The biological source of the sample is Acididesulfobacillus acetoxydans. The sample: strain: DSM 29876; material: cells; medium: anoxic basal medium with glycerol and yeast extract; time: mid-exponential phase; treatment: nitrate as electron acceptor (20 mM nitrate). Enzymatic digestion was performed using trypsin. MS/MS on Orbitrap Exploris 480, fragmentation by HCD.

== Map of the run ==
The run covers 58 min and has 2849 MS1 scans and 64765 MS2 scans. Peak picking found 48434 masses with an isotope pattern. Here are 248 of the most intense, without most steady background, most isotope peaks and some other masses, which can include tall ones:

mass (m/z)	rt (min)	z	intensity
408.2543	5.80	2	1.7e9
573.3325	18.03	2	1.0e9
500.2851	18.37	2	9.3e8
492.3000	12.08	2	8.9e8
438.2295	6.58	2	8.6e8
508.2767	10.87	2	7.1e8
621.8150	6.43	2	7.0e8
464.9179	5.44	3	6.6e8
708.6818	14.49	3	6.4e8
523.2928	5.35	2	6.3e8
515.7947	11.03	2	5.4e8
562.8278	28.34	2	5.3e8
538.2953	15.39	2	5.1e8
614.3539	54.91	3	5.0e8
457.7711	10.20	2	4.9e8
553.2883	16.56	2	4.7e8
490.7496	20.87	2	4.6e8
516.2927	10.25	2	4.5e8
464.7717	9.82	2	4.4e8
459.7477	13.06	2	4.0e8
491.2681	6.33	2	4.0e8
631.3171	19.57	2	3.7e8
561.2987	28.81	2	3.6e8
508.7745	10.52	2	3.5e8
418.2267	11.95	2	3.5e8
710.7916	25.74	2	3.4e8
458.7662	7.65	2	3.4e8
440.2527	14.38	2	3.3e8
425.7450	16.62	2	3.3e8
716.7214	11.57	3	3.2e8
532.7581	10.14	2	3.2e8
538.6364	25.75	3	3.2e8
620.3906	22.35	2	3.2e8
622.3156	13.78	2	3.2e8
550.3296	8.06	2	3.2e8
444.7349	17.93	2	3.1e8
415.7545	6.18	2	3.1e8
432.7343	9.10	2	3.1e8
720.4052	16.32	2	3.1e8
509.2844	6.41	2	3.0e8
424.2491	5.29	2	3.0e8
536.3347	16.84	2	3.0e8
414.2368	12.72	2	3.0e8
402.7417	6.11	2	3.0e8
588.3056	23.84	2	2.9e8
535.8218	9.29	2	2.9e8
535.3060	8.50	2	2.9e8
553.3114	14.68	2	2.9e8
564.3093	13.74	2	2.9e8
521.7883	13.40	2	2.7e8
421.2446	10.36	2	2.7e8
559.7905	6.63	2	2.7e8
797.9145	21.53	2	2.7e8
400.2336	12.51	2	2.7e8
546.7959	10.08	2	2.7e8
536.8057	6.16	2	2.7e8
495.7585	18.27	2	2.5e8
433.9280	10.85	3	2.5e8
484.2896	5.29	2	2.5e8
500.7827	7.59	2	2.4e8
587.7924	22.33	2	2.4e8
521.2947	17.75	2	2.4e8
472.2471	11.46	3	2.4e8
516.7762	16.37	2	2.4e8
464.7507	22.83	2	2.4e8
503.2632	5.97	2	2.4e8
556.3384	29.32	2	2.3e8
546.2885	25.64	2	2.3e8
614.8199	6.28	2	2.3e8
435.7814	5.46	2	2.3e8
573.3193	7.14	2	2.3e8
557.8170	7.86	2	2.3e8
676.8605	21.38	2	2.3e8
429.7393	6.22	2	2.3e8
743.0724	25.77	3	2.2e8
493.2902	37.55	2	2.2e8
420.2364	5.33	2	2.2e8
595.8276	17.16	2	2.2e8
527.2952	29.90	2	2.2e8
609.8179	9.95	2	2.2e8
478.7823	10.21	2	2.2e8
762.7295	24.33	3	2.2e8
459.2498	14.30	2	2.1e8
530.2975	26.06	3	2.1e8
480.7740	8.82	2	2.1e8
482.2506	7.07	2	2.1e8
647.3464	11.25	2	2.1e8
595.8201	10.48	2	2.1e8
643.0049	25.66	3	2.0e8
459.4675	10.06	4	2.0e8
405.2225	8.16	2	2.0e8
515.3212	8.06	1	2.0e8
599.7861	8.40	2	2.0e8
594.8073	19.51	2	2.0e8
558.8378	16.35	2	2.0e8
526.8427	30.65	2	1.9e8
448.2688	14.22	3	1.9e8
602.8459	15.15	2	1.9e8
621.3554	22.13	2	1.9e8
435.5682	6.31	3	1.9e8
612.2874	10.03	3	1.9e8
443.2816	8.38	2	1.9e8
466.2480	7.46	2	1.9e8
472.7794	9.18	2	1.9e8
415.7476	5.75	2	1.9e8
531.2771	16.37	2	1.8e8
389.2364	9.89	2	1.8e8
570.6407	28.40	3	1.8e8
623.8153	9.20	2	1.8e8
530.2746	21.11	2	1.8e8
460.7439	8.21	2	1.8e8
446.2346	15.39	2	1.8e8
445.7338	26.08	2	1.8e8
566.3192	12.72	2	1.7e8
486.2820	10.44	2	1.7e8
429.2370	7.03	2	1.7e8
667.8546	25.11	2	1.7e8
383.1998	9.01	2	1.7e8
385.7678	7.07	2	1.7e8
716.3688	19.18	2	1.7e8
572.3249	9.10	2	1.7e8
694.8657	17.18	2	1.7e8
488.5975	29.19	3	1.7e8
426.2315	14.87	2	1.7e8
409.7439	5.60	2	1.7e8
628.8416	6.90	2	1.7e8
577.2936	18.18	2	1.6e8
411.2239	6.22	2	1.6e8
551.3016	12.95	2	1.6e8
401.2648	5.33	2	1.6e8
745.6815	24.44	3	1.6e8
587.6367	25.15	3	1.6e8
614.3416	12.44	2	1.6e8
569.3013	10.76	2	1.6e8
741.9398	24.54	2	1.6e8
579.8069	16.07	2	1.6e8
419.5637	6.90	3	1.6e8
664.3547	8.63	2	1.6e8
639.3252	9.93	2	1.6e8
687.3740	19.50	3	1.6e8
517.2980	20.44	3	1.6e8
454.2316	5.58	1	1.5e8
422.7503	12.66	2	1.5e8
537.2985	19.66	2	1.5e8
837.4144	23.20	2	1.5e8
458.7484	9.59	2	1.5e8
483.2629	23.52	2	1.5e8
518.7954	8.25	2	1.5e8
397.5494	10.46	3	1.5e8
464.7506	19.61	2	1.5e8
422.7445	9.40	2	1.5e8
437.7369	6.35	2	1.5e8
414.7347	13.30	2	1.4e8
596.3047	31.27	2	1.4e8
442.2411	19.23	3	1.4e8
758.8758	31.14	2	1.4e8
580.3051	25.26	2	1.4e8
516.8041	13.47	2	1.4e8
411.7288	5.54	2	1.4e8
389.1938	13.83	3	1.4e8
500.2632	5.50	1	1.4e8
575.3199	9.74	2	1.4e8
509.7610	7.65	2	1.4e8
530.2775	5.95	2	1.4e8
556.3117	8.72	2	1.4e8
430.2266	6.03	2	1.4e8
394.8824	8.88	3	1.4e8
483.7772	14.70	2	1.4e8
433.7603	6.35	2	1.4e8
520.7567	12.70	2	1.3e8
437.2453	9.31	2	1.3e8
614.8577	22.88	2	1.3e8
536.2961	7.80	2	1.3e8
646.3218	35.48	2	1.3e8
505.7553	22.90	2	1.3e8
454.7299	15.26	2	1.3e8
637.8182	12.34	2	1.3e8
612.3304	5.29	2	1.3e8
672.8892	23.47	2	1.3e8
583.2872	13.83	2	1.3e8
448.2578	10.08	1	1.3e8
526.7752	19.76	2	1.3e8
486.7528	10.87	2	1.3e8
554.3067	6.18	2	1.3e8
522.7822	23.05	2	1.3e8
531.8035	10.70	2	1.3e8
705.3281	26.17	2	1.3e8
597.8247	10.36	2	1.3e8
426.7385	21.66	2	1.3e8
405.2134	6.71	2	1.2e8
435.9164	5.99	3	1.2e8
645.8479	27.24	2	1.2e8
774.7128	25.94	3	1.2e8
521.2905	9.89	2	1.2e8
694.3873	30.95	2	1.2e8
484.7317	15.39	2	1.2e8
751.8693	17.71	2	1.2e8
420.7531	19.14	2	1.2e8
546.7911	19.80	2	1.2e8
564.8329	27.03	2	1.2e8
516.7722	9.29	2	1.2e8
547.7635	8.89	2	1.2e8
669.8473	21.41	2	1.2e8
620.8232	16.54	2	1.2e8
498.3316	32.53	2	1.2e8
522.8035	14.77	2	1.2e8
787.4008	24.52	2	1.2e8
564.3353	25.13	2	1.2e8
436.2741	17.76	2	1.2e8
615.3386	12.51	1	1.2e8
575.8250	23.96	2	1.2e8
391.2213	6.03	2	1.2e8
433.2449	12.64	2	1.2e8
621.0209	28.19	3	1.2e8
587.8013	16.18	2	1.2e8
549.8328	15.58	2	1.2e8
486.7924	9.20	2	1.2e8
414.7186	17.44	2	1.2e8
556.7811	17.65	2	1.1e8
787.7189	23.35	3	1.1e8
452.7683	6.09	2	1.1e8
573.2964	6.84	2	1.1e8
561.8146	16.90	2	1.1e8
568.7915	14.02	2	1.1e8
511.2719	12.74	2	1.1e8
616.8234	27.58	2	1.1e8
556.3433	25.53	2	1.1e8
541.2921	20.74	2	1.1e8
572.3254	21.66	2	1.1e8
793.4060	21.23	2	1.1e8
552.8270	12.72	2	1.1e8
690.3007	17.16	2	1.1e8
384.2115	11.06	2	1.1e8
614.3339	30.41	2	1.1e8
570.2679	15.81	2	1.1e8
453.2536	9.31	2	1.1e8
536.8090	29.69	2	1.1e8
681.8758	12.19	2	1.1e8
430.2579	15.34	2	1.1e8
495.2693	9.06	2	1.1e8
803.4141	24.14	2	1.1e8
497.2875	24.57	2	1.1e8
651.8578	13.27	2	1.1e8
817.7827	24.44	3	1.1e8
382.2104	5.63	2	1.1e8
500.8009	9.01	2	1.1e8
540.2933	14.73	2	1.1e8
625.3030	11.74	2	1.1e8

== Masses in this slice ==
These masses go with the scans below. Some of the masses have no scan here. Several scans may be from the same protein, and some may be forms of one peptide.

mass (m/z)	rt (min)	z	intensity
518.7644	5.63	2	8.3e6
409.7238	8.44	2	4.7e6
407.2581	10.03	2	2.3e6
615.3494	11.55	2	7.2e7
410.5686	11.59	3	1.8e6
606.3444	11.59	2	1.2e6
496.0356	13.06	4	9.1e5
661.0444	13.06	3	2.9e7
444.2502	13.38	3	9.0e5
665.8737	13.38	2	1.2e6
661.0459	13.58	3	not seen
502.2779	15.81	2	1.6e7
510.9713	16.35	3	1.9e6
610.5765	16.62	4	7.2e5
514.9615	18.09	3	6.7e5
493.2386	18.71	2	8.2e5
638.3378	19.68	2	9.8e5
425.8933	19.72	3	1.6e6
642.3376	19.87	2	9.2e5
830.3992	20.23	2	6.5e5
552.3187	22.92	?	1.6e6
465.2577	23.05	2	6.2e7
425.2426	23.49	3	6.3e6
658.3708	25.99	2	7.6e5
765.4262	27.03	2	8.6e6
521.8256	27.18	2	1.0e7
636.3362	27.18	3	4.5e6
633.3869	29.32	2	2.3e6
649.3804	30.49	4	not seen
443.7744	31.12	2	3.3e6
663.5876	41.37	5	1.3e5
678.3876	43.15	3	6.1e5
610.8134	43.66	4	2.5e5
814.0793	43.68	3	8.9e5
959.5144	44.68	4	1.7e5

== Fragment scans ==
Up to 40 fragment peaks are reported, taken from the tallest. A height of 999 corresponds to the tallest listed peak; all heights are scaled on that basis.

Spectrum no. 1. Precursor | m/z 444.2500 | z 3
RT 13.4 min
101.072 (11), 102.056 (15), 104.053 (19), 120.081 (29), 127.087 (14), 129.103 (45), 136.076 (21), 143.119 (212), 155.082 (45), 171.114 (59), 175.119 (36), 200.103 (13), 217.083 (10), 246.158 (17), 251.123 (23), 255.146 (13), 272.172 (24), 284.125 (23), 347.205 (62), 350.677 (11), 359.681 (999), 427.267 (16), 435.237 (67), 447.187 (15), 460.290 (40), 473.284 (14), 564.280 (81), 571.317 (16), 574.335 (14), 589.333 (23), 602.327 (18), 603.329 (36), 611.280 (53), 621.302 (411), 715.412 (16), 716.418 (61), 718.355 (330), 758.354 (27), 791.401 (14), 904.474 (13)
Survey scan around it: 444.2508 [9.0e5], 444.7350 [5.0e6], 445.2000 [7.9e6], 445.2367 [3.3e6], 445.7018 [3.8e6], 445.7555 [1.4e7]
Sequences that fit:
#1 AQKVLSDELTAR [fairly confident]
Protein: ATP synthase subunit alpha (atpA, A0A8S0W1Q7)
Ions assigned:
- 101.072: immonium Q
- 102.056: immonium E
- 175.119: y1
- 200.103: b2
- 246.158: y2
- 347.205: y3
- 427.267: b4
- 460.290: y4
- 571.317: y5-H2O
- 589.333: y5
- 791.401: y7
- 904.474: y8
Likely also present: GLPGEYPR (2+), giving b2 171.114, y2 272.172, y3 435.237, y4 564.280, y5 621.302, y6 718.355

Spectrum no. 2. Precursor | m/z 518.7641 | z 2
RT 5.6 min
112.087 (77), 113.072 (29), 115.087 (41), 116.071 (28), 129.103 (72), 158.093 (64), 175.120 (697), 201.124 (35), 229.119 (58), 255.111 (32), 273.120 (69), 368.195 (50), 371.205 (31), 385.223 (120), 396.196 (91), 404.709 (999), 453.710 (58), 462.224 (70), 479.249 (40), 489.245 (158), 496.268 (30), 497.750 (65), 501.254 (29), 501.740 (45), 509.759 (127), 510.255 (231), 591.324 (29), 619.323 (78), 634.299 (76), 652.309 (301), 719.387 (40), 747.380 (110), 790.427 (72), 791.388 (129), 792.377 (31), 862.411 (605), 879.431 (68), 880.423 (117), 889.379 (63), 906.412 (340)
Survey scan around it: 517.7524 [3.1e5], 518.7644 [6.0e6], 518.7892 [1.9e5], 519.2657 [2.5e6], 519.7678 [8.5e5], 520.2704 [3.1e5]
Sequences that fit:
#1 IDRYAQDR [confident]
Protein: Beta-lactamase (DEACI_1985, A0A8S0VXT0)
Ions assigned:
- 112.087: immonium R-NH3
- 158.093: y1-NH3
- 175.120: y1
- 201.124: a2
- 229.119: b2
- 273.120: y2-NH3
- 368.195: b3-NH3
- 385.223: b3
- 396.196: y6-NH3(2+)
- 404.709: y6(2+)
- 453.710: y7-NH3(2+)
- 462.224: y7(2+)
- 489.245: y4
- 509.759: prec-H2O(2+)
- 510.255: prec-NH3(2+)
- 591.324: a5
- 619.323: b5
- 634.299: y5-H2O
- 652.309: y5
- 719.387: a6
- 747.380: b6
- 791.388: y6-NH3
- 862.411: b7
- 906.412: y7-NH3

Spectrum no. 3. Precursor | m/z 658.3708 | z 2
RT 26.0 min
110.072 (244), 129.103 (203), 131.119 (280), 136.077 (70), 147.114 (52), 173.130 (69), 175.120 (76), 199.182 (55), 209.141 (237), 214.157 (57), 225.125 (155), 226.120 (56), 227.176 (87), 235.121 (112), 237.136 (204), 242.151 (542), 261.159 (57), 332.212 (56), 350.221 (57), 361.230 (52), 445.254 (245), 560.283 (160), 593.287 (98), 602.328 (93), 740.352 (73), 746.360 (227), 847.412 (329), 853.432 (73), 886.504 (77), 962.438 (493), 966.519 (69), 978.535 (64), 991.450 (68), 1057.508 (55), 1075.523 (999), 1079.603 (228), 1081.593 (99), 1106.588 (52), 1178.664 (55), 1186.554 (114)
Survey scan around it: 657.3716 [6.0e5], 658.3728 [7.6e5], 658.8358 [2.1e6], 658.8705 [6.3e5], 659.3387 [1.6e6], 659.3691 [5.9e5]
Sequences that fit:
#1 HVLIIYDDLSK [confident]
Protein: ATP synthase subunit alpha (atpA, A0A8S0W1Q7)
Ions assigned:
- 110.072: immonium H
- 129.103: y1-H2O
- 136.077: immonium Y
- 147.114: y1
- 209.141: a2
- 237.136: b2
- 332.212: b3-H2O
- 350.221: b3
- 361.230: b6-H2O(2+)
- 740.352: y6
- 853.432: y7
- 966.519: y8
- 1079.603: y9
- 1178.664: y10
Likely also present: LQLDTWDGNVR (2+), giving y1 175.120, b2 242.151, y4 445.254, y5 560.283, y6 746.360, y7 847.412, y8 962.438, y9 1075.523

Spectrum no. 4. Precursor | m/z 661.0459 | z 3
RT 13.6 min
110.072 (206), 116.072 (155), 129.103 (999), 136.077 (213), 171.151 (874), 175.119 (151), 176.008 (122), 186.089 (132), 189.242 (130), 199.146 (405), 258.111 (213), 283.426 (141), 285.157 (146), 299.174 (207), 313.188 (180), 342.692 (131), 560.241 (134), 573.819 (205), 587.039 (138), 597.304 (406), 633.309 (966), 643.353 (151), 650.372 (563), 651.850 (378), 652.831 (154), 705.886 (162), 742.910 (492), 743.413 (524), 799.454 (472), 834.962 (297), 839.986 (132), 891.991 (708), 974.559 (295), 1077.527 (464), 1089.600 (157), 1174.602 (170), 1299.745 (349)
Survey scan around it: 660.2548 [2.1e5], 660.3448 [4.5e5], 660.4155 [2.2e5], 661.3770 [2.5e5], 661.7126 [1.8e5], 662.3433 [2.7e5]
Sequences that fit:
#1 VVNALGQPIDGKGEIKTNK [fairly confident]
Protein: ATP synthase subunit alpha (atpA, A0A8S0W1Q7)
Ions assigned:
- 129.103: y1-H2O
- 171.151: a2
- 186.089: NA internal
- 199.146: b2
- 285.157: VNA internal
- 299.174: NAL internal
- 313.188: b3
- 650.372: y12(2+)
- 705.886: y13-NH3(2+)
- 742.910: y14(2+)
- 743.413: y14(2+)+i
- 799.454: y15(2+)
- 834.962: y16(2+)
- 891.991: y17(2+)
- 974.559: y9
- 1089.600: y10
- 1299.745: y12

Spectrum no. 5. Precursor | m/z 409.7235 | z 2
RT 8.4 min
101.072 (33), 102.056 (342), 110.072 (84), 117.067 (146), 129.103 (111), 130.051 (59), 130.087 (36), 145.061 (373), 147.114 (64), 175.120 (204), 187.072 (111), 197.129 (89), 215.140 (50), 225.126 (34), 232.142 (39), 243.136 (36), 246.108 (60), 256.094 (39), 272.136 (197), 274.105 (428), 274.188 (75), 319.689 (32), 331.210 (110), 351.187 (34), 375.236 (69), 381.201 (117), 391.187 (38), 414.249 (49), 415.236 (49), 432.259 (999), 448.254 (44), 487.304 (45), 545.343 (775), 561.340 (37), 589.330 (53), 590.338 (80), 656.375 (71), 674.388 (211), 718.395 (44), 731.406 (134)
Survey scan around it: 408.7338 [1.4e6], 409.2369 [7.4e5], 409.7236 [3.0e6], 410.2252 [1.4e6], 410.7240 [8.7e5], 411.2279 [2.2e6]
Sequences that fit:
#1 SGELGTVR [confident]
Protein: Oxidoreductase family, NAD-binding Rossmann fold (DEACI_3317, A0A8S0W4W3)
Ions assigned:
- 102.056: immonium E
- 117.067: a2
- 145.061: b2
- 175.120: y1
- 187.072: GE internal
- 215.140: EL-CO internal
- 225.126: EL-H2O internal
- 243.136: EL internal
- 246.108: a3
- 256.094: b3-H2O
- 274.105: b3
- 274.188: y2
- 375.236: y3
- 414.249: y4-H2O
- 415.236: y4-NH3
- 432.259: y4
- 545.343: y5
- 656.375: y6-H2O
- 674.388: y6
- 731.406: y7

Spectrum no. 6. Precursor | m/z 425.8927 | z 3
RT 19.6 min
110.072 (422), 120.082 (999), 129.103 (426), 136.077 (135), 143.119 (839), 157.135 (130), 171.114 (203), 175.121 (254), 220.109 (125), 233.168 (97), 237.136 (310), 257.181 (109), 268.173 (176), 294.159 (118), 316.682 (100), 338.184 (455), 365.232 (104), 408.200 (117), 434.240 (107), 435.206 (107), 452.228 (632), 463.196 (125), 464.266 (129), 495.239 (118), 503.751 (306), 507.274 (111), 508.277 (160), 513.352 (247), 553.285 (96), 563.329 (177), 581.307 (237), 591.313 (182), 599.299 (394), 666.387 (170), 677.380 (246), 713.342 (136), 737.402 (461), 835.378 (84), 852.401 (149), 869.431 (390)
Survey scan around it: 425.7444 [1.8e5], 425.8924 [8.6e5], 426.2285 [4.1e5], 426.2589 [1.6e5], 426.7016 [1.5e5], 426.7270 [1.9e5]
Sequences that fit:
#1 GIVHGVNFNYR [confident]
Protein: Oxidoreductase family, NAD-binding Rossmann fold (DEACI_3317, A0A8S0W4W3)
Ions assigned:
- 110.072: immonium H
- 120.082: immonium F
- 136.077: immonium Y
- 143.119: a2
- 171.114: b2
- 175.121: y1
- 237.136: VH internal
- 294.159: VHG internal
- 338.184: y2
- 408.200: HGVN internal
- 435.206: y3-NH3
- 452.228: y3
- 464.266: b5
- 495.239: y8-NH3(2+)
- 503.751: y8(2+)
- 553.285: y9(2+)
- 563.329: b6
- 599.299: y4
- 677.380: b7
- 713.342: y5
- 852.401: y7-NH3
- 869.431: y7

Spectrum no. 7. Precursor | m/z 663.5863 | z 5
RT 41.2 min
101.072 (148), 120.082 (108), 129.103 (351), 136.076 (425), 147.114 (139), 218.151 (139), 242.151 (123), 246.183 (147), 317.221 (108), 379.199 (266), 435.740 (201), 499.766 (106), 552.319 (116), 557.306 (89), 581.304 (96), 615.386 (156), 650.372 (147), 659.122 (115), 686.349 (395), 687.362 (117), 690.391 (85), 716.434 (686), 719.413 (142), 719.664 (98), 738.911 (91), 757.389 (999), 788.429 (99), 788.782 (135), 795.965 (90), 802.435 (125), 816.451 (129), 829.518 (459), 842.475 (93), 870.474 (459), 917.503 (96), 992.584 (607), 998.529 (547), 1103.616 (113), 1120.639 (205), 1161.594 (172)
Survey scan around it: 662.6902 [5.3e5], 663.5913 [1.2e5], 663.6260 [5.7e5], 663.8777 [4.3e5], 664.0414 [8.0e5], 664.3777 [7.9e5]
Sequences that fit:
#1 IVEVPVGEALIGRVVNALGQPIDGKGEIKTNK [tentative]
Protein: ATP synthase subunit alpha (atpA, A0A8S0W1Q7), if the peptide is right
Ions assigned:
- 101.072: immonium Q
- 129.103: y1-H2O
- 147.114: y1
- 650.372: y12(2+)
- 842.475: b25(3+)
Likely also present: RGETLEALQYLTNLAVAK (3+), giving y2 218.151, y3 317.221, b5 557.306, y6 615.386, b6 686.349, y7 716.434, b7 757.389, y8 829.518, b8 870.474, y9 992.584, b9 998.529, y10 1120.639, b10 1161.594

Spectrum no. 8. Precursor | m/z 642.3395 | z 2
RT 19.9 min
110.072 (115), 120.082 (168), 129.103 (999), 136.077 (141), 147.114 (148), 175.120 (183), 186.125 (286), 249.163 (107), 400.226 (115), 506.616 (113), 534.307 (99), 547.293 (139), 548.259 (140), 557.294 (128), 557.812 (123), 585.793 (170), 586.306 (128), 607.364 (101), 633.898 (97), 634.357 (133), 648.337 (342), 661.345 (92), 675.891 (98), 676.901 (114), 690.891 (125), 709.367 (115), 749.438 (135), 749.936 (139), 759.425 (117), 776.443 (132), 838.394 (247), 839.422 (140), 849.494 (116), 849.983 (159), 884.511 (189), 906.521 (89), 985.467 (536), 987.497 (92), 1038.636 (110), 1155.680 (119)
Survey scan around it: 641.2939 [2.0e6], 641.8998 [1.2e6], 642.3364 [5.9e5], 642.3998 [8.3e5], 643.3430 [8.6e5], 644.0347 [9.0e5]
Sequences that fit:
#1 IGKFEEEYLR [fairly confident]
Protein: ATP synthase subunit alpha (atpA, A0A8S0W1Q7)
Ions assigned:
- 120.082: immonium F
- 136.077: immonium Y
- 175.120: y1
- 585.793: y9(2+)
- 838.394: y6
- 985.467: y7

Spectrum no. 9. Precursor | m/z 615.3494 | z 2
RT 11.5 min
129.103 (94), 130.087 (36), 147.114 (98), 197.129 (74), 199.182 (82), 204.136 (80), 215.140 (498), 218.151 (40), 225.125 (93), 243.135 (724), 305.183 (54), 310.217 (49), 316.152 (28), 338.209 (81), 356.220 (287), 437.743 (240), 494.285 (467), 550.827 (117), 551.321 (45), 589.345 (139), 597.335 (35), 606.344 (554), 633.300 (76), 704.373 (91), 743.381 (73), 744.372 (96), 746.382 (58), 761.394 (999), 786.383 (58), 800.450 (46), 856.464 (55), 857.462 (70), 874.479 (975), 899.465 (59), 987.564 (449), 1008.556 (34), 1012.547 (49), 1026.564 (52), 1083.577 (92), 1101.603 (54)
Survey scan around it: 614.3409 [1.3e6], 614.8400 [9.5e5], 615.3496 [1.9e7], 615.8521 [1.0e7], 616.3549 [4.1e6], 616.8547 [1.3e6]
Sequences that fit:
#1 ELIIGDRQTGK [confident]
Protein: ATP synthase subunit alpha (atpA, A0A8S0W1Q7)
Ions assigned:
- 129.103: y1-H2O
- 130.087: y1-NH3
- 147.114: y1
- 204.136: y2
- 215.140: a2
- 225.125: b2-H2O
- 243.135: b2
- 305.183: y3
- 338.209: b3-H2O
- 356.220: b3
- 437.743: y8(2+)
- 494.285: y9(2+)
- 550.827: y10(2+)
- 589.345: y5
- 606.344: prec-H2O(2+)
- 704.373: y6
- 743.381: y7-H2O
- 744.372: y7-NH3
- 761.394: y7
- 856.464: y8-H2O
- 874.479: y8
- 987.564: y9
- 1008.556: b9-H2O
- 1026.564: b9
- 1083.577: b10

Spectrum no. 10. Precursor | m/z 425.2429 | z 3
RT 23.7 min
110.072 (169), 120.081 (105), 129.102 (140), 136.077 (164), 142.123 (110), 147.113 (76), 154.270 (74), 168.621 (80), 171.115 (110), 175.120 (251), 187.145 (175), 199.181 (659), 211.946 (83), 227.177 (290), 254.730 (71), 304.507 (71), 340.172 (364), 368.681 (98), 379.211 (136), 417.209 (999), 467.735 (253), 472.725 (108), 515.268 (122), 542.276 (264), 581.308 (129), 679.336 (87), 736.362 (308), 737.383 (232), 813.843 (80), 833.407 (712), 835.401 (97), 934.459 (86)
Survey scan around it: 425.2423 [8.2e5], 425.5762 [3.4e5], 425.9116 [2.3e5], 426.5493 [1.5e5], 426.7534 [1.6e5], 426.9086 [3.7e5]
Sequences that fit:
#1 IILTPGHYGFR [confident]
Protein: Cobalt-precorrin-5B C(1)-methyltransferase (cbiD, A0A8S0WZD1)
Ions assigned:
- 110.072: immonium H
- 120.081: immonium F
- 136.077: immonium Y
- 175.120: y1
- 199.181: a2
- 227.177: b2
- 340.172: y5(2+)
- 368.681: y6(2+)
- 379.211: y3
- 417.209: y7(2+)
- 467.735: y8(2+)
- 515.268: y9-H2O(2+)
- 542.276: y4
- 679.336: y5
- 736.362: y6
- 833.407: y7
- 934.459: y8

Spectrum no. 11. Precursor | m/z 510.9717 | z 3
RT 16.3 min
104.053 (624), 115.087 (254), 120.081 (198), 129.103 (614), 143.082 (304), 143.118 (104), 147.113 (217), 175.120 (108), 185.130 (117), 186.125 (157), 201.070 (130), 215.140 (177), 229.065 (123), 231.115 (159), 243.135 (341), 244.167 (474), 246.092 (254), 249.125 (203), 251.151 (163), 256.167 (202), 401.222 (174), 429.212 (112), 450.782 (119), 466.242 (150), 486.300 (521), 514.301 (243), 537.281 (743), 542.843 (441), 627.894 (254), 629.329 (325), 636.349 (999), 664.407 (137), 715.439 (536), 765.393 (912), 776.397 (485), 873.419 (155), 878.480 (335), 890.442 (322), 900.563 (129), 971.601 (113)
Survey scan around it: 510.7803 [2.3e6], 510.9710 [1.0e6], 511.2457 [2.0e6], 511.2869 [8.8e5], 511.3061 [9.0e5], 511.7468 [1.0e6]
Sequences that fit:
#1 EFGLIAGKPETIKK [fairly confident]
Protein: Uncharacterized protein (DEACI_1431, A0A8S0W2L9)
Ions assigned:
- 120.081: immonium F
- 129.103: y1-H2O
- 147.113: y1
- 249.125: a2
- 429.212: b4-H2O
- 450.782: y8(2+)
- 486.300: y9(2+)
- 542.843: y10(2+)
- 627.894: y12(2+)
- 715.439: y6
- 900.563: y8
- 971.601: y9
Likely also present: MNFDGNVPK (2+), giving y2 244.167, b2 246.092, y5 514.301, y6 629.329, y7 776.397, y8 890.442

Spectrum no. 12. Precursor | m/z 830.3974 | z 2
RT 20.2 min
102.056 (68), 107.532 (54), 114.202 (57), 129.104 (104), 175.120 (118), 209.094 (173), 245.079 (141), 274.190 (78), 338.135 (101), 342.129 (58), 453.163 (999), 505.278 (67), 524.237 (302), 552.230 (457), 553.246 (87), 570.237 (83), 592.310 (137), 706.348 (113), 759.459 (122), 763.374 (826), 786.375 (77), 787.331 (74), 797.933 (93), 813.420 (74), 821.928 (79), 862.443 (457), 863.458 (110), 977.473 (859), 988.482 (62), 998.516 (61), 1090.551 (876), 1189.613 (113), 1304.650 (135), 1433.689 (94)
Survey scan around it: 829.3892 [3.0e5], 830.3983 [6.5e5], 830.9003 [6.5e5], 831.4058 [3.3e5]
Sequences that fit:
#1 EPEDVLDVGNSGTTAR [confident]
Protein: 3-phosphoshikimate 1-carboxyvinyltransferase (aroA, A0A8S0W8S4)
Ions assigned:
- 102.056: a1
- 175.120: y1
- 209.094: b2-H2O
- 245.079: ED internal
- 338.135: b3-H2O
- 342.129: PED internal
- 453.163: b4-H2O
- 505.278: y5
- 552.230: b5-H2O
- 570.237: b5
- 592.310: y6
- 706.348: y7
- 763.374: y8
- 862.443: y9
- 977.473: y10
- 1090.551: y11
- 1189.613: y12
- 1304.650: y13
- 1433.689: y14

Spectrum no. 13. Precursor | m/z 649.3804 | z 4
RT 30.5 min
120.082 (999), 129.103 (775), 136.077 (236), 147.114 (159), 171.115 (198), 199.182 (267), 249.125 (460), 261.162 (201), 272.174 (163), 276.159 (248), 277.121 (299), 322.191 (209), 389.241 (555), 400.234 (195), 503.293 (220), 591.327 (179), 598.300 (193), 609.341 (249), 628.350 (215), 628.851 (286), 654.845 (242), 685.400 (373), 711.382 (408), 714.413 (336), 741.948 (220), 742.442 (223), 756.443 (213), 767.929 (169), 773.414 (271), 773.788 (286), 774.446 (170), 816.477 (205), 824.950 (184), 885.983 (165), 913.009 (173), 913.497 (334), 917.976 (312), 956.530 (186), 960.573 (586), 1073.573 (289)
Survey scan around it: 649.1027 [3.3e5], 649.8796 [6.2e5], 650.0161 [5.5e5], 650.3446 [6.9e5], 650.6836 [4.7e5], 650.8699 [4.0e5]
Sequences that fit:
#1 FEGNVKPGGLLLLNSSLVKVEPQR [fairly confident]
Protein: 2-oxoglutarate oxidoreductase (DEACI_2536, A0A8S0XC69)
Ions assigned:
- 120.082: immonium F
- 249.125: a2
- 277.121: b2
- 400.234: y3
- 628.350: y5
- 628.851: y11(2+)
- 685.400: y12(2+)
- 741.948: y13(2+)
- 756.443: y6
- 816.477: y23(3+)
- 960.573: y18(2+)

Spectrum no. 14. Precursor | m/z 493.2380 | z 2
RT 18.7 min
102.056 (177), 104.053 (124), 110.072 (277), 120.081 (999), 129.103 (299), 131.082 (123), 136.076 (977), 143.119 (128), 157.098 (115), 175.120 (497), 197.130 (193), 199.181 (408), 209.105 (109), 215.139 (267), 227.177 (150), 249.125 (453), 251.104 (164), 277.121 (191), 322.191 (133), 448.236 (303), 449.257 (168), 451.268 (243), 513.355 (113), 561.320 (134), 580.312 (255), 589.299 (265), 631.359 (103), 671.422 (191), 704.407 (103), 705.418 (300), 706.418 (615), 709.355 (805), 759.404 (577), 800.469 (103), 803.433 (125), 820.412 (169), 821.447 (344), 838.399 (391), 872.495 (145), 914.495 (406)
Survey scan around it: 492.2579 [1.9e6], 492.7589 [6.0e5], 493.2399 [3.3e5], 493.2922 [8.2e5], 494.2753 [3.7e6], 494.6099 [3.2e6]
Sequences that fit:
#1 FEEEYLR [confident]
Protein: ATP synthase subunit alpha (atpA, A0A8S0W1Q7)
Ions assigned:
- 102.056: immonium E
- 120.081: immonium F
- 136.076: immonium Y
- 175.120: y1
- 249.125: a2
- 277.121: b2
- 451.268: y3
- 580.312: y4
- 709.355: y5
- 838.399: y6

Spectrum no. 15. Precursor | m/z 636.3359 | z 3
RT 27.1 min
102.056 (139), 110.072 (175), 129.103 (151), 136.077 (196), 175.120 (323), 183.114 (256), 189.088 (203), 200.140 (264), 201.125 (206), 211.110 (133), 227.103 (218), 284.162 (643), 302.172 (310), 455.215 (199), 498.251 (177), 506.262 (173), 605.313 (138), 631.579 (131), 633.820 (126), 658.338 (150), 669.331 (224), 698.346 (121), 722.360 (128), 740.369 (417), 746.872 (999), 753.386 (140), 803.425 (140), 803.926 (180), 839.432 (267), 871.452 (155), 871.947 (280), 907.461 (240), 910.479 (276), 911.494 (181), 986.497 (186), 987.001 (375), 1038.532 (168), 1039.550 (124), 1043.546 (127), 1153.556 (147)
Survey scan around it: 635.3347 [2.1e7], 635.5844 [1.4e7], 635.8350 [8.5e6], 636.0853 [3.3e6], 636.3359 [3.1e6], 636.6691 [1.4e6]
Sequences that fit:
#1 TSILPELDQAVAYGHHR [confident]
Protein: Cobalt-precorrin-5B C(1)-methyltransferase (cbiD, A0A8S0WZD1)
Ions assigned:
- 102.056: immonium E
- 110.072: immonium H
- 136.077: immonium Y
- 175.120: y1
- 183.114: SI-H2O internal
- 189.088: b2
- 201.125: SI internal
- 227.103: PE internal
- 284.162: b3-H2O
- 302.172: b3
- 455.215: PELD internal
- 506.262: y4
- 633.820: y11(2+)
- 669.331: y5
- 698.346: y12(2+)
- 740.369: y6
- 746.872: y13(2+)
- 803.425: y14(2+)
- 803.926: y14(2+)+i
- 839.432: y7
- 910.479: y8
- 1038.532: y9
- 1153.556: y10

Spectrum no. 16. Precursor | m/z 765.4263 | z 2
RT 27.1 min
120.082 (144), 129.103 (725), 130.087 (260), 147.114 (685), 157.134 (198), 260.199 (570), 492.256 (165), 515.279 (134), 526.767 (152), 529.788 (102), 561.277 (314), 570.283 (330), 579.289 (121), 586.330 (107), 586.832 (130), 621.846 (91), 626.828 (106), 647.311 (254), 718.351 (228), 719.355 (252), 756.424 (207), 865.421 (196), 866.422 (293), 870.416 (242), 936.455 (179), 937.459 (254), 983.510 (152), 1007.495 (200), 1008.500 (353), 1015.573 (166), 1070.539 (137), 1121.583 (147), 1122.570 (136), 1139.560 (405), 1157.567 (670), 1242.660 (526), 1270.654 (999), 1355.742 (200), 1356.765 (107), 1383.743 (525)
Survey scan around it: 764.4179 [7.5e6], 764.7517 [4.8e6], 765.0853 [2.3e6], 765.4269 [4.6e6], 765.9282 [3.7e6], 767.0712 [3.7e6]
Sequences that fit:
#1 MNLRPEEISSIIK [confident]
Protein: ATP synthase subunit alpha (atpA, A0A8S0W1Q7)
Ions assigned:
- 129.103: y1-H2O
- 130.087: y1-NH3
- 147.114: y1
- 260.199: y2
- 492.256: b8(2+)
- 515.279: b4
- 526.767: b9-H2O(2+)
- 570.283: b10-H2O(2+)
- 579.289: b10(2+)
- 626.828: b11-H2O(2+)
- 756.424: prec-H2O(2+)
- 870.416: b7
- 983.510: b8
- 1015.573: y9
- 1070.539: b9
- 1139.560: b10-H2O
- 1157.567: b10
- 1242.660: a11
- 1270.654: b11
- 1355.742: a12
- 1383.743: b12

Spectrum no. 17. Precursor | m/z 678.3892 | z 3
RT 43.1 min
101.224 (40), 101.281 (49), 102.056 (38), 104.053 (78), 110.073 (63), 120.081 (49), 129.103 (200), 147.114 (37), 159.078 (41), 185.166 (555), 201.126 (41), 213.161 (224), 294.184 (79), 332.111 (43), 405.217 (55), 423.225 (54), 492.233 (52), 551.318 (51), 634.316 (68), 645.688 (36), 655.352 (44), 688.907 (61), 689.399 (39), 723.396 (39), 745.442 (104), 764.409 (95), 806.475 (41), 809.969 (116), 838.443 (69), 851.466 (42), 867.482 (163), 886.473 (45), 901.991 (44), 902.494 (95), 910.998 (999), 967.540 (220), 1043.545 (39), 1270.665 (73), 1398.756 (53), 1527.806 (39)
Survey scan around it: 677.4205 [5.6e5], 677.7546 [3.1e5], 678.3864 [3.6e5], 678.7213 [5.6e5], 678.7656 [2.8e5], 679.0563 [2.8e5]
Sequences that fit:
#1 VLSDELTARLEAAIKEFK [confident]
Protein: ATP synthase subunit alpha (atpA, A0A8S0W1Q7)
Ions assigned:
- 102.056: immonium E
- 120.081: immonium F
- 129.103: y1-H2O
- 147.114: y1
- 185.166: a2
- 201.126: LS internal
- 213.161: b2
- 294.184: y2
- 332.111: SDE internal
- 405.217: y3-H2O
- 423.225: y3
- 551.318: y4
- 688.907: y12(2+)
- 745.442: y13(2+)
- 806.475: y7
- 809.969: y14(2+)
- 867.482: y15(2+)
- 901.991: y16-H2O(2+)
- 902.494: y16-NH3(2+)
- 910.998: y16(2+)
- 967.540: y17(2+)

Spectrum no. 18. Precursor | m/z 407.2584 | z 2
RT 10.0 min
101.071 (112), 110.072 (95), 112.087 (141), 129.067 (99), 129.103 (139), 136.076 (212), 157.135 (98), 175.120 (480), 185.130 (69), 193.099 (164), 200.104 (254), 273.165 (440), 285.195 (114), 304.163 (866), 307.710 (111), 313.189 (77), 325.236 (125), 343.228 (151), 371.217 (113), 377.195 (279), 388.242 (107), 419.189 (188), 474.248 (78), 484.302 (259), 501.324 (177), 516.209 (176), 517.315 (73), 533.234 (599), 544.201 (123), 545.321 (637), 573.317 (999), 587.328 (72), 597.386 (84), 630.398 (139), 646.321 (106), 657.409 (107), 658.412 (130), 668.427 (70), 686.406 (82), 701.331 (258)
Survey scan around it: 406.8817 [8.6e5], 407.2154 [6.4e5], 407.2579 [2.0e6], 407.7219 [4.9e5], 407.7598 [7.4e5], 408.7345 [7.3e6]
Sequences that fit:
#1 GAAIIGRR [confident]
Protein: 3-phosphoshikimate 1-carboxyvinyltransferase (aroA, A0A8S0W8S4)
Ions assigned:
- 101.071: a2
- 112.087: immonium R-NH3
- 129.067: b2
- 175.120: y1
- 200.104: b3
- 285.195: a4
- 307.710: y5(2+)
- 313.189: b4
- 343.228: y6(2+)
- 371.217: y3-NH3
- 388.242: y3
- 484.302: y4-NH3
- 501.324: y4
- 597.386: y5-NH3
- 668.427: y6-NH3

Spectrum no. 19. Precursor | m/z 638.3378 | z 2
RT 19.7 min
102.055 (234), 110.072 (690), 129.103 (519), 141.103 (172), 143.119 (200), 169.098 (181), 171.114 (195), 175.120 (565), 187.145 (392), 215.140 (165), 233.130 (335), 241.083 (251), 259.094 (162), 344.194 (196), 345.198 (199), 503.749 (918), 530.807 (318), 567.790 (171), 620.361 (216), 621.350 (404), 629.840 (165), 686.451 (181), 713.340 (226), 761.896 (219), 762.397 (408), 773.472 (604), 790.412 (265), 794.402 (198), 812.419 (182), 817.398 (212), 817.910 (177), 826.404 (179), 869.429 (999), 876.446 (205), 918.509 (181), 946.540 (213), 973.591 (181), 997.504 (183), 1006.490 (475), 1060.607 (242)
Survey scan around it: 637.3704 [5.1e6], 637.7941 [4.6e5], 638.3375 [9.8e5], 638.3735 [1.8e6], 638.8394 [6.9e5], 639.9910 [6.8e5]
Same neutral mass as scan 6, in a different charge state and at about the same time. Recurring here: scan 6's b2, y1, y5, y7 and y8(2+).
Sequences that fit:
#1 GIVHGVNFNYR [confident]
Protein: Oxidoreductase family, NAD-binding Rossmann fold (DEACI_3317, A0A8S0W4W3)
Ions assigned:
- 110.072: immonium H
- 143.119: a2
- 171.114: b2
- 175.120: y1
- 503.749: y8(2+)
- 713.340: y5
- 869.429: y7
- 1006.490: y8

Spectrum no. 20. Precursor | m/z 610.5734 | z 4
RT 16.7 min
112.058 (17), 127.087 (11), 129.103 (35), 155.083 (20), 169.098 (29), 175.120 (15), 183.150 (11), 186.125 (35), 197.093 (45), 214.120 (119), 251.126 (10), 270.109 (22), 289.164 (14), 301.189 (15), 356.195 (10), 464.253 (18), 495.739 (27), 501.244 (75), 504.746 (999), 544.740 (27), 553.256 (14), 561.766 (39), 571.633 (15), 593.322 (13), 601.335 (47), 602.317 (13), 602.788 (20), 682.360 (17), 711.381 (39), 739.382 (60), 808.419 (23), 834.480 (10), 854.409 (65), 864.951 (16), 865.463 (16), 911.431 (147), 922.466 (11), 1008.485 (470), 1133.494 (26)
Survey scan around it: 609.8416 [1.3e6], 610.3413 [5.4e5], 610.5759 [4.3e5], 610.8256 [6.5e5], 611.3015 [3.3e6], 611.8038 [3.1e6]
Sequences that fit:
#1 KTEAEKTGPEKTTVDIPLPDGGR [tentative]
Protein: Cobalt-precorrin-5B C(1)-methyltransferase (cbiD, A0A8S0WZD1), if the peptide is right
Ions assigned:
- 175.120: y1
- 251.126: y5(2+)
- 289.164: y3
- 356.195: y7(2+)
- 501.244: y5
- 711.381: y7
- 808.419: b15(2+)
- 922.466: y9-NH3
Likely also present: VNPGDGAFYGPK (2+), giving b2 214.120, y3 301.189, y4 464.253, y6 682.360, y7 739.382, y8 854.409, y9 911.431, y10 1008.485

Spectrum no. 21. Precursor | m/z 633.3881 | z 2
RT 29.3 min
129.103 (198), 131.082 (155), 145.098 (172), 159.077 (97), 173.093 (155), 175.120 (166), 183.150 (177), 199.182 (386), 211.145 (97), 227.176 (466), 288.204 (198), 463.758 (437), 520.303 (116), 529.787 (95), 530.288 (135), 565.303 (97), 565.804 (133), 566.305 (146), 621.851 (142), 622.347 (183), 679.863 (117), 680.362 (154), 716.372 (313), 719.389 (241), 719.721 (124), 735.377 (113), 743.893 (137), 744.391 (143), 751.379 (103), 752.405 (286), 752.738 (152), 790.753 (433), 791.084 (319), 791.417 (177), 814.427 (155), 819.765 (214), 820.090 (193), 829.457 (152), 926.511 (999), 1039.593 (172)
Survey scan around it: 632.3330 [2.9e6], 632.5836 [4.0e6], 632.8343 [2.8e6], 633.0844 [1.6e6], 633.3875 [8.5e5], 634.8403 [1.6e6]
Sequences that fit:
#1 LILPIANQDLR [confident]
Protein: Cobalt-precorrin-5B C(1)-methyltransferase (cbiD, A0A8S0WZD1)
Ions assigned:
- 175.120: y1
- 183.150: LP-CO internal
- 199.182: a2
- 211.145: LP internal
- 227.176: b2
- 288.204: y2
- 463.758: y8(2+)
- 520.303: y9(2+)
- 716.372: y6
- 829.457: y7
- 926.511: y8
- 1039.593: y9

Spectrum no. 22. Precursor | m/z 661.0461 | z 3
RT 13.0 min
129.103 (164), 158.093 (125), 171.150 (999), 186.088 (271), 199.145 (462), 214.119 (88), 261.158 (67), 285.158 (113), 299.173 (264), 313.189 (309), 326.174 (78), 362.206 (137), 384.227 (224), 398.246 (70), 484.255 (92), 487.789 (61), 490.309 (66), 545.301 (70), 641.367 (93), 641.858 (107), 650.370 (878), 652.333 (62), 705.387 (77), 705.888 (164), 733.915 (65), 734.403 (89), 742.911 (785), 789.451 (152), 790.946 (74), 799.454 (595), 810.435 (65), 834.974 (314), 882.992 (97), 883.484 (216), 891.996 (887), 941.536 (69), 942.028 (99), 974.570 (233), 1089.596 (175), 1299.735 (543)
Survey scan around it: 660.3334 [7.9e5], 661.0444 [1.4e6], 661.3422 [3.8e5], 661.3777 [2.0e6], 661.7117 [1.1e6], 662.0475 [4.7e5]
The same precursor as scan 4. Recurring here: that scan's y9, y10, y12, y12(2+), y14(2+), y15(2+), y16(2+) and y17(2+).
Sequences that fit:
#1 VVNALGQPIDGKGEIKTNK [confident]
Protein: ATP synthase subunit alpha (atpA, A0A8S0W1Q7)
Ions assigned:
- 129.103: y1-H2O
- 158.093: NA-CO internal
- 171.150: a2
- 186.088: NA internal
- 199.145: b2
- 214.119: VN internal
- 261.158: y2
- 285.158: VNA internal
- 299.173: NAL internal
- 313.189: b3
- 326.174: PID internal
- 362.206: y3
- 384.227: b4
- 487.789: y9(2+)
- 545.301: y10(2+)
- 641.367: y12-H2O(2+)
- 641.858: y12-NH3(2+)
- 650.370: y12(2+)
- 705.888: y13-NH3(2+)
- 734.403: y14-NH3(2+)
- 742.911: y14(2+)
- 789.451: y7
- 790.946: y15-NH3(2+)
- 799.454: y15(2+)
- 834.974: y16(2+)
- 882.992: y17-H2O(2+)
- 883.484: y17-NH3(2+)
- 891.996: y17(2+)
- 941.536: y18(2+)
- 974.570: y9
- 1089.596: y10
- 1299.735: y12

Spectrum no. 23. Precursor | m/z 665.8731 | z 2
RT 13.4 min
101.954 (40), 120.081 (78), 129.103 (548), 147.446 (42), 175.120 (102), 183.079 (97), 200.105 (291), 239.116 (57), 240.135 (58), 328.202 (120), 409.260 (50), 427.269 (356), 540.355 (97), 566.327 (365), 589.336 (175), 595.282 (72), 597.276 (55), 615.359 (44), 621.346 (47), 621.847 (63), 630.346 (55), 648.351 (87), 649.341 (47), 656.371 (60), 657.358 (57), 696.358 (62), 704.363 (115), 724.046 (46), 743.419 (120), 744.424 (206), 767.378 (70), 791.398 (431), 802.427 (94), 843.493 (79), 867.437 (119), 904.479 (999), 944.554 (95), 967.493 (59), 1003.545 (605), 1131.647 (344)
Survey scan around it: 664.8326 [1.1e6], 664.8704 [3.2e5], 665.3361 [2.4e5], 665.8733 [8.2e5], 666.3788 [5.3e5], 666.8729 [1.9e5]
The same neutral mass as scan 1, at another charge and at about the same time. Recurring here: scan 1's b2, b4, y1, y5, y7 and y8.
Sequences that fit:
#1 AQKVLSDELTAR [confident]
Protein: ATP synthase subunit alpha (atpA, A0A8S0W1Q7)
Ions assigned:
- 175.120: y1
- 183.079: b2-NH3
- 200.105: b2
- 328.202: b3
- 409.260: b4-H2O
- 427.269: b4
- 540.355: b5
- 566.327: y10(2+)
- 589.336: y5
- 621.346: y11-H2O(2+)
- 621.847: y11-NH3(2+)
- 657.358: prec-NH3(2+)
- 704.363: y6
- 791.398: y7
- 904.479: y8
- 1003.545: y9
- 1131.647: y10

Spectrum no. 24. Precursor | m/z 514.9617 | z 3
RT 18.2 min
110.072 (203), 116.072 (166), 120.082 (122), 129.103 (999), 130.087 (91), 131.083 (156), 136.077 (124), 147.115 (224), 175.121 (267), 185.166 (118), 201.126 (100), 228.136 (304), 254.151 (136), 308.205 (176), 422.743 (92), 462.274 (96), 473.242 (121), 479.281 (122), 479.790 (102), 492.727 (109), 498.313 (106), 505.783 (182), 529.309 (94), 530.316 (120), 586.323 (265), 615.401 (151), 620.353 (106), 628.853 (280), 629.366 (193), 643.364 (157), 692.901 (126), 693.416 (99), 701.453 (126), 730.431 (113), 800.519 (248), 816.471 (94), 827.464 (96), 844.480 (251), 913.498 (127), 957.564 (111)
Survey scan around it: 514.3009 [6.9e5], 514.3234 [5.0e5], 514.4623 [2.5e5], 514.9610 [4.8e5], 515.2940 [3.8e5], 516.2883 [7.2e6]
Sequences that fit:
#1 SAKADILNDIRAQK [confident]
Protein: ATP synthase subunit alpha (atpA, A0A8S0W1Q7)
Ions assigned:
- 129.103: y1-H2O
- 130.087: y1-NH3
- 131.083: a2
- 147.115: y1
- 308.205: y5(2+)
- 422.743: y7(2+)
- 462.274: y12(3+)
- 473.242: b5
- 479.281: y8(2+)
- 586.323: b6
- 615.401: y5
- 620.353: y11-NH3(2+)
- 628.853: y11(2+)
- 692.901: y12(2+)
- 730.431: y6
- 844.480: y7
- 957.564: y8

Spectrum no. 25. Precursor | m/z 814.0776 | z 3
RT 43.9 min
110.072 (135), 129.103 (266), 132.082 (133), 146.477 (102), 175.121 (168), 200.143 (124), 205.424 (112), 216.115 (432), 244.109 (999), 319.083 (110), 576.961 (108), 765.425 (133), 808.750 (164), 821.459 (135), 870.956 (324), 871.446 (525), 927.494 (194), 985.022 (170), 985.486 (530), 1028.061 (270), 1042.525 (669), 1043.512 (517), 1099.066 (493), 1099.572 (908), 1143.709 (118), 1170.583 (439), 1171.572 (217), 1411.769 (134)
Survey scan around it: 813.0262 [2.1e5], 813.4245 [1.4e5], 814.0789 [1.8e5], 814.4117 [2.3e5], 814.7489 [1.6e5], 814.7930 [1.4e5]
Sequences that fit:
#1 GWIDDIDVDKIGKFEEEYLR [fairly confident]
Protein: ATP synthase subunit alpha (atpA, A0A8S0W1Q7)
Ions assigned:
- 175.121: y1
- 216.115: a2
- 244.109: b2
- 870.956: y14(2+)
- 927.494: y15(2+)
- 1042.525: y17(2+)
- 1099.066: y18(2+)
- 1099.572: y18(2+)+i
- 1170.583: y9
- 1411.769: y11

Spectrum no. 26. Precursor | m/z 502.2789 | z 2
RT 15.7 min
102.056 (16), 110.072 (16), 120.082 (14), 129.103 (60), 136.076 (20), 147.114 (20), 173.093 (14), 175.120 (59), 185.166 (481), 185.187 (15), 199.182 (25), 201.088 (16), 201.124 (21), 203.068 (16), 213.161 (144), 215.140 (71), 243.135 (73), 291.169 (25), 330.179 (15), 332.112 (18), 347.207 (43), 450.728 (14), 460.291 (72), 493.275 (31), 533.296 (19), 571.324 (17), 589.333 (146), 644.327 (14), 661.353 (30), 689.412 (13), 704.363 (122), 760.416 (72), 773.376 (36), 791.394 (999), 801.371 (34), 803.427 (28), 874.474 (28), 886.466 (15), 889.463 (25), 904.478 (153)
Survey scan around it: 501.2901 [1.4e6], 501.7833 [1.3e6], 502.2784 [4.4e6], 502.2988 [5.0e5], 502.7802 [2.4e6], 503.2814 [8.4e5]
Compared with scan 1, this peptide measures about 327.18 Da lighter. The peaks in common include scan 1's y1, y3, y4, y5, y7 and y8.
Sequences that fit:
#1 VLSDELTAR [confident]
Protein: ATP synthase subunit alpha (atpA, A0A8S0W1Q7)
Ions assigned:
- 102.056: immonium E
- 173.093: TA internal
- 175.120: y1
- 185.166: a2
- 201.124: LS internal
- 203.068: SD internal
- 213.161: b2
- 215.140: LT internal
- 243.135: EL internal
- 330.179: y3-NH3
- 332.112: SDE internal
- 347.207: y3
- 460.291: y4
- 493.275: prec-H2O(2+)
- 571.324: y5-H2O
- 589.333: y5
- 704.363: y6
- 773.376: y7-H2O
- 791.394: y7
- 886.466: y8-H2O
- 904.478: y8

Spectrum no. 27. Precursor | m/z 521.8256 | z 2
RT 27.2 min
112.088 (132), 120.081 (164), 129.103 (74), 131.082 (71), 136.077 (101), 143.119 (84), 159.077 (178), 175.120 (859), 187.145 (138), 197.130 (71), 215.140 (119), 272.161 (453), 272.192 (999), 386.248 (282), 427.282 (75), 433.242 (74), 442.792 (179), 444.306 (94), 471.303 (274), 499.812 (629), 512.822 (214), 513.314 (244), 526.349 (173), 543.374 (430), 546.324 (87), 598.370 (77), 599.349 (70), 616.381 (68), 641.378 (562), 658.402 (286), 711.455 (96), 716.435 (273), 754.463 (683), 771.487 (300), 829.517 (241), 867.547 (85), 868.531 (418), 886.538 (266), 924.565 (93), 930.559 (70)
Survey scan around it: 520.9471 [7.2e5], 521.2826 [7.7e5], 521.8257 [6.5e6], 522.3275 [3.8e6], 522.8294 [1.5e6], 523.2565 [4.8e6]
Sequences that fit:
#1 TGILDVLRR [confident]
Protein: 3-phosphoshikimate 1-carboxyvinyltransferase (aroA, A0A8S0W8S4)
Ions assigned:
- 112.088: immonium R-NH3
- 131.082: a2
- 159.077: b2
- 175.120: y1
- 272.161: b3
- 272.192: y4(2+)
- 386.248: y6(2+)
- 427.282: y3-NH3
- 442.792: y7(2+)
- 444.306: y3
- 471.303: y8(2+)
- 512.822: prec-H2O(2+)
- 513.314: prec-NH3(2+)
- 526.349: y4-NH3
- 543.374: y4
- 599.349: b6
- 641.378: y5-NH3
- 658.402: y5
- 754.463: y6-NH3
- 771.487: y6
- 867.547: y7-NH3
- 868.531: b8
- 924.565: y8-NH3
Likely also present: LTLGILSAQK (2+), giving b2 215.140, y4 433.242, y5 546.324, y7 716.435, y8 829.517

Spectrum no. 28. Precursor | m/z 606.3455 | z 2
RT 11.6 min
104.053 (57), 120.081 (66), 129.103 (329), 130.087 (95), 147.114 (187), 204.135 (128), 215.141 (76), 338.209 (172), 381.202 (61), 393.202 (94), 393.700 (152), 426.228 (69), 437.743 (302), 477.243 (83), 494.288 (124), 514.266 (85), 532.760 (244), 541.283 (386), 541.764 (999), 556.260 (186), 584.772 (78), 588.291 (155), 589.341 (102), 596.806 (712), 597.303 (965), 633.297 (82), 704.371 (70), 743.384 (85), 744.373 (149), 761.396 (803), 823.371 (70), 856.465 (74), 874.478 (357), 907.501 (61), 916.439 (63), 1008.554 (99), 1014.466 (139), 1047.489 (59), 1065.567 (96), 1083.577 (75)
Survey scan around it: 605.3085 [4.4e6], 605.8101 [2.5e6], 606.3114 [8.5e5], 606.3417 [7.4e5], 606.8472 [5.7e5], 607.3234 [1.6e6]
Compared with scan 9, this peptide measures about 18.01 Da lighter. The peaks in common include that scan's y1, y2, y5, y6, y7, y8, y8(2+) and y9(2+). Shifted by that mass: that scan's b3 to 338.209, b9 to 1008.554, b10 to 1065.567.
Sequences that fit:
#1 (pyro)-ELIIGDRQTGK [leaning]
Protein: ATP synthase subunit alpha (atpA, A0A8S0W1Q7), if the peptide is right
Ions assigned:
- 129.103: y1-H2O
- 130.087: y1-NH3
- 147.114: y1
- 204.135: y2
- 338.209: b3
- 381.202: y7(2+)
- 437.743: y8(2+)
- 494.288: y9(2+)
- 589.341: y5
- 704.371: y6
- 743.384: y7-H2O
- 744.373: y7-NH3
- 761.396: y7
- 856.465: y8-H2O
- 874.478: y8
- 907.501: b8
- 1008.554: b9
- 1065.567: b10

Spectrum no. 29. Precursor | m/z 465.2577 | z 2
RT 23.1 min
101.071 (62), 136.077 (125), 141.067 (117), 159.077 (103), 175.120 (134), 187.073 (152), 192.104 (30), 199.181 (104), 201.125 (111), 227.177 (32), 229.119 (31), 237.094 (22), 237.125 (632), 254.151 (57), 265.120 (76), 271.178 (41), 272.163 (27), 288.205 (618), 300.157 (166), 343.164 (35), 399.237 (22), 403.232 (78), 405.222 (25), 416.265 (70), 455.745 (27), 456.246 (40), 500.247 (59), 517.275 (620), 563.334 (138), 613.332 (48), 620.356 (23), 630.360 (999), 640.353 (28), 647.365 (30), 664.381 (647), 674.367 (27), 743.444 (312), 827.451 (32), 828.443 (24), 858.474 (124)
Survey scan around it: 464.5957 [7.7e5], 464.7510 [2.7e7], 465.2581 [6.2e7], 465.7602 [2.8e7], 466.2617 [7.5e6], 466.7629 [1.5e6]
Sequences that fit:
#1 ADILNDIR [confident]
Protein: ATP synthase subunit alpha (atpA, A0A8S0W1Q7)
Ions assigned:
- 159.077: a2
- 175.120: y1
- 187.073: b2
- 199.181: IL-CO internal
- 201.125: DI-CO internal
- 227.177: IL internal
- 229.119: DI internal
- 271.178: y2-NH3
- 272.163: a3
- 288.205: y2
- 300.157: b3
- 343.164: LND internal
- 403.232: y3
- 456.246: DILN internal
- 500.247: y4-NH3
- 517.275: y4
- 613.332: y5-NH3
- 630.360: y5
- 743.444: y6
- 858.474: y7
Likely also present: TYTFQLR (2+), giving b2 265.120, y3 416.265, y4 563.334, y5 664.381, y6 827.451

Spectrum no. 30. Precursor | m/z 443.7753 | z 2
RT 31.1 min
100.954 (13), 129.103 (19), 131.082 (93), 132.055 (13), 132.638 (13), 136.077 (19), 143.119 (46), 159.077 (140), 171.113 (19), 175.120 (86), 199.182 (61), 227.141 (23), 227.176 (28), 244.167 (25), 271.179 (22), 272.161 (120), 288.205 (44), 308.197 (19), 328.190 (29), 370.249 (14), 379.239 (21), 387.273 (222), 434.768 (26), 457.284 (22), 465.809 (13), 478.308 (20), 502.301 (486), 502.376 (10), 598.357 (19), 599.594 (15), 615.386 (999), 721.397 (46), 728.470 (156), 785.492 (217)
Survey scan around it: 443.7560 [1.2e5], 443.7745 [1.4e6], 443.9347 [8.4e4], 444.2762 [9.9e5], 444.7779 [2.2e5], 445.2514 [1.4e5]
Relative to scan 27, the neutral mass is about 156.10 Da lighter. Shared peaks include scan 27's b2, b3 and y1. Moved by the same mass, divided by the ion's charge: that scan's y3 to 288.205 (y2 here), y4 to 387.273 (y3 here), y5 to 502.301 (y4 here), y6 to 615.386 (y5 here), y6(2+) to 308.197 (y5(2+) here).
Sequences that fit:
#1 TGILDVLR [confident]
Protein: 3-phosphoshikimate 1-carboxyvinyltransferase (aroA, A0A8S0W8S4)
Ions assigned:
- 131.082: a2
- 143.119: GI-CO internal
- 159.077: b2
- 171.113: GI internal
- 175.120: y1
- 199.182: IL-CO internal
- 227.176: IL internal
- 244.167: a3
- 271.179: y2-NH3
- 272.161: b3
- 288.205: y2
- 308.197: y5(2+)
- 328.190: LDV internal
- 370.249: y3-NH3
- 387.273: y3
- 434.768: prec-H2O(2+)
- 502.301: y4
- 598.357: y5-NH3
- 615.386: y5
- 728.470: y6
- 785.492: y7

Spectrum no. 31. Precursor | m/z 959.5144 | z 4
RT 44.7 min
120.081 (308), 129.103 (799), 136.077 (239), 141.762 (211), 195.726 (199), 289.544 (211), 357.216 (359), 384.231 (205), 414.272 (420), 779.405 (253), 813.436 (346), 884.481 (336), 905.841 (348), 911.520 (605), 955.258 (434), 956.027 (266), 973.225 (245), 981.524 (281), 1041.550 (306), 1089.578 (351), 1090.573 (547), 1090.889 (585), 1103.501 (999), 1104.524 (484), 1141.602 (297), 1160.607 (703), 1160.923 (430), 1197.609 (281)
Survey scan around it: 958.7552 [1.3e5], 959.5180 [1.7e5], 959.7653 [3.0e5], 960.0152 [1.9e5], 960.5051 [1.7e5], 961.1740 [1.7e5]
Sequences that fit: no peptide assigned

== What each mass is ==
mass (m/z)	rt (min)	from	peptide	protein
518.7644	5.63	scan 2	IDRYAQDR	Beta-lactamase (A0A8S0VXT0)
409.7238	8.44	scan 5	SGELGTVR	Oxidoreductase family, NAD-binding Rossmann fold (A0A8S0W4W3)
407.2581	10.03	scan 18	GAAIIGRR	aroA
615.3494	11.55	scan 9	ELIIGDRQTGK	atpA
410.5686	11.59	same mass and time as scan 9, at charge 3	ELIIGDRQTGK	atpA
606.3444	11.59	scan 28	(pyro)-ELIIGDRQTGK (uncertain)	atpA, if the peptide is right
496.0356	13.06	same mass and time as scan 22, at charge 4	VVNALGQPIDGKGEIKTNK	atpA
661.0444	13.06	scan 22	VVNALGQPIDGKGEIKTNK	atpA
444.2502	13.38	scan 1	AQKVLSDELTAR	atpA
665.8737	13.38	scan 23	AQKVLSDELTAR	atpA
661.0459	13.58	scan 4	VVNALGQPIDGKGEIKTNK	atpA
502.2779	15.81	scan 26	VLSDELTAR	atpA
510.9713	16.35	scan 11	EFGLIAGKPETIKK	Uncharacterized protein (A0A8S0W2L9)
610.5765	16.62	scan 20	KTEAEKTGPEKTTVDIPLPDGGR (uncertain)	cbiD, if the peptide is right
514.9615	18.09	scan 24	SAKADILNDIRAQK	atpA
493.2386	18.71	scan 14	FEEEYLR	atpA
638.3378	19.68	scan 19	GIVHGVNFNYR	Oxidoreductase family, NAD-binding Rossmann fold (A0A8S0W4W3)
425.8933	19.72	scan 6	GIVHGVNFNYR	Oxidoreductase family, NAD-binding Rossmann fold (A0A8S0W4W3)
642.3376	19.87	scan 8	IGKFEEEYLR	atpA
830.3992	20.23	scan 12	EPEDVLDVGNSGTTAR	aroA
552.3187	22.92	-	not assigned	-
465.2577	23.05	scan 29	ADILNDIR	atpA
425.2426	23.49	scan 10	IILTPGHYGFR	cbiD
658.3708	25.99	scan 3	HVLIIYDDLSK	atpA
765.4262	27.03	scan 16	MNLRPEEISSIIK	atpA
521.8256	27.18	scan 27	TGILDVLRR	aroA
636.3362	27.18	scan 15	TSILPELDQAVAYGHHR	cbiD
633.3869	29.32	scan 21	LILPIANQDLR	cbiD
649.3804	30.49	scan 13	FEGNVKPGGLLLLNSSLVKVEPQR	2-oxoglutarate oxidoreductase (A0A8S0XC69)
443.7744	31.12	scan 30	TGILDVLR	aroA
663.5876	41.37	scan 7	IVEVPVGEALIGRVVNALGQPIDGKGEIKTNK (uncertain)	atpA, if the peptide is right
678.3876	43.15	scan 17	VLSDELTARLEAAIKEFK	atpA
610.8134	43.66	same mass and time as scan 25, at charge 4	GWIDDIDVDKIGKFEEEYLR	atpA
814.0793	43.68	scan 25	GWIDDIDVDKIGKFEEEYLR	atpA
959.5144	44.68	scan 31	not assigned	-

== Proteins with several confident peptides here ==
- Scans 1, 3, 4, 8, 9, 14, 16, 17, 22, 23, 24, 25, 26 and 29: 12 peptides of ATP synthase subunit alpha (atpA, A0A8S0W1Q7). These scans cover residues 6-18, 112-130, 170-180, 260-270, 448-467 and 471-502 of its 507 residues. Scans 7 and 28 may belong here too.
- Scans 5, 6 and 19: 2 peptides of Oxidoreductase family, NAD-binding Rossmann fold (DEACI_3317, A0A8S0W4W3). These scans cover residues 116-126 and 140-147 of its 404 residues.
- Scans 10, 15 and 21: 3 peptides of Cobalt-precorrin-5B C(1)-methyltransferase (cbiD, A0A8S0WZD1). These scans cover residues 94-104 and 233-260 of its 418 residues. Scan 20 may belong here too.
- Scans 12, 18, 27 and 30: 4 peptides of 3-phosphoshikimate 1-carboxyvinyltransferase (aroA, A0A8S0W8S4). These scans cover residues 83-98, 135-142 and 264-272 of its 429 residues.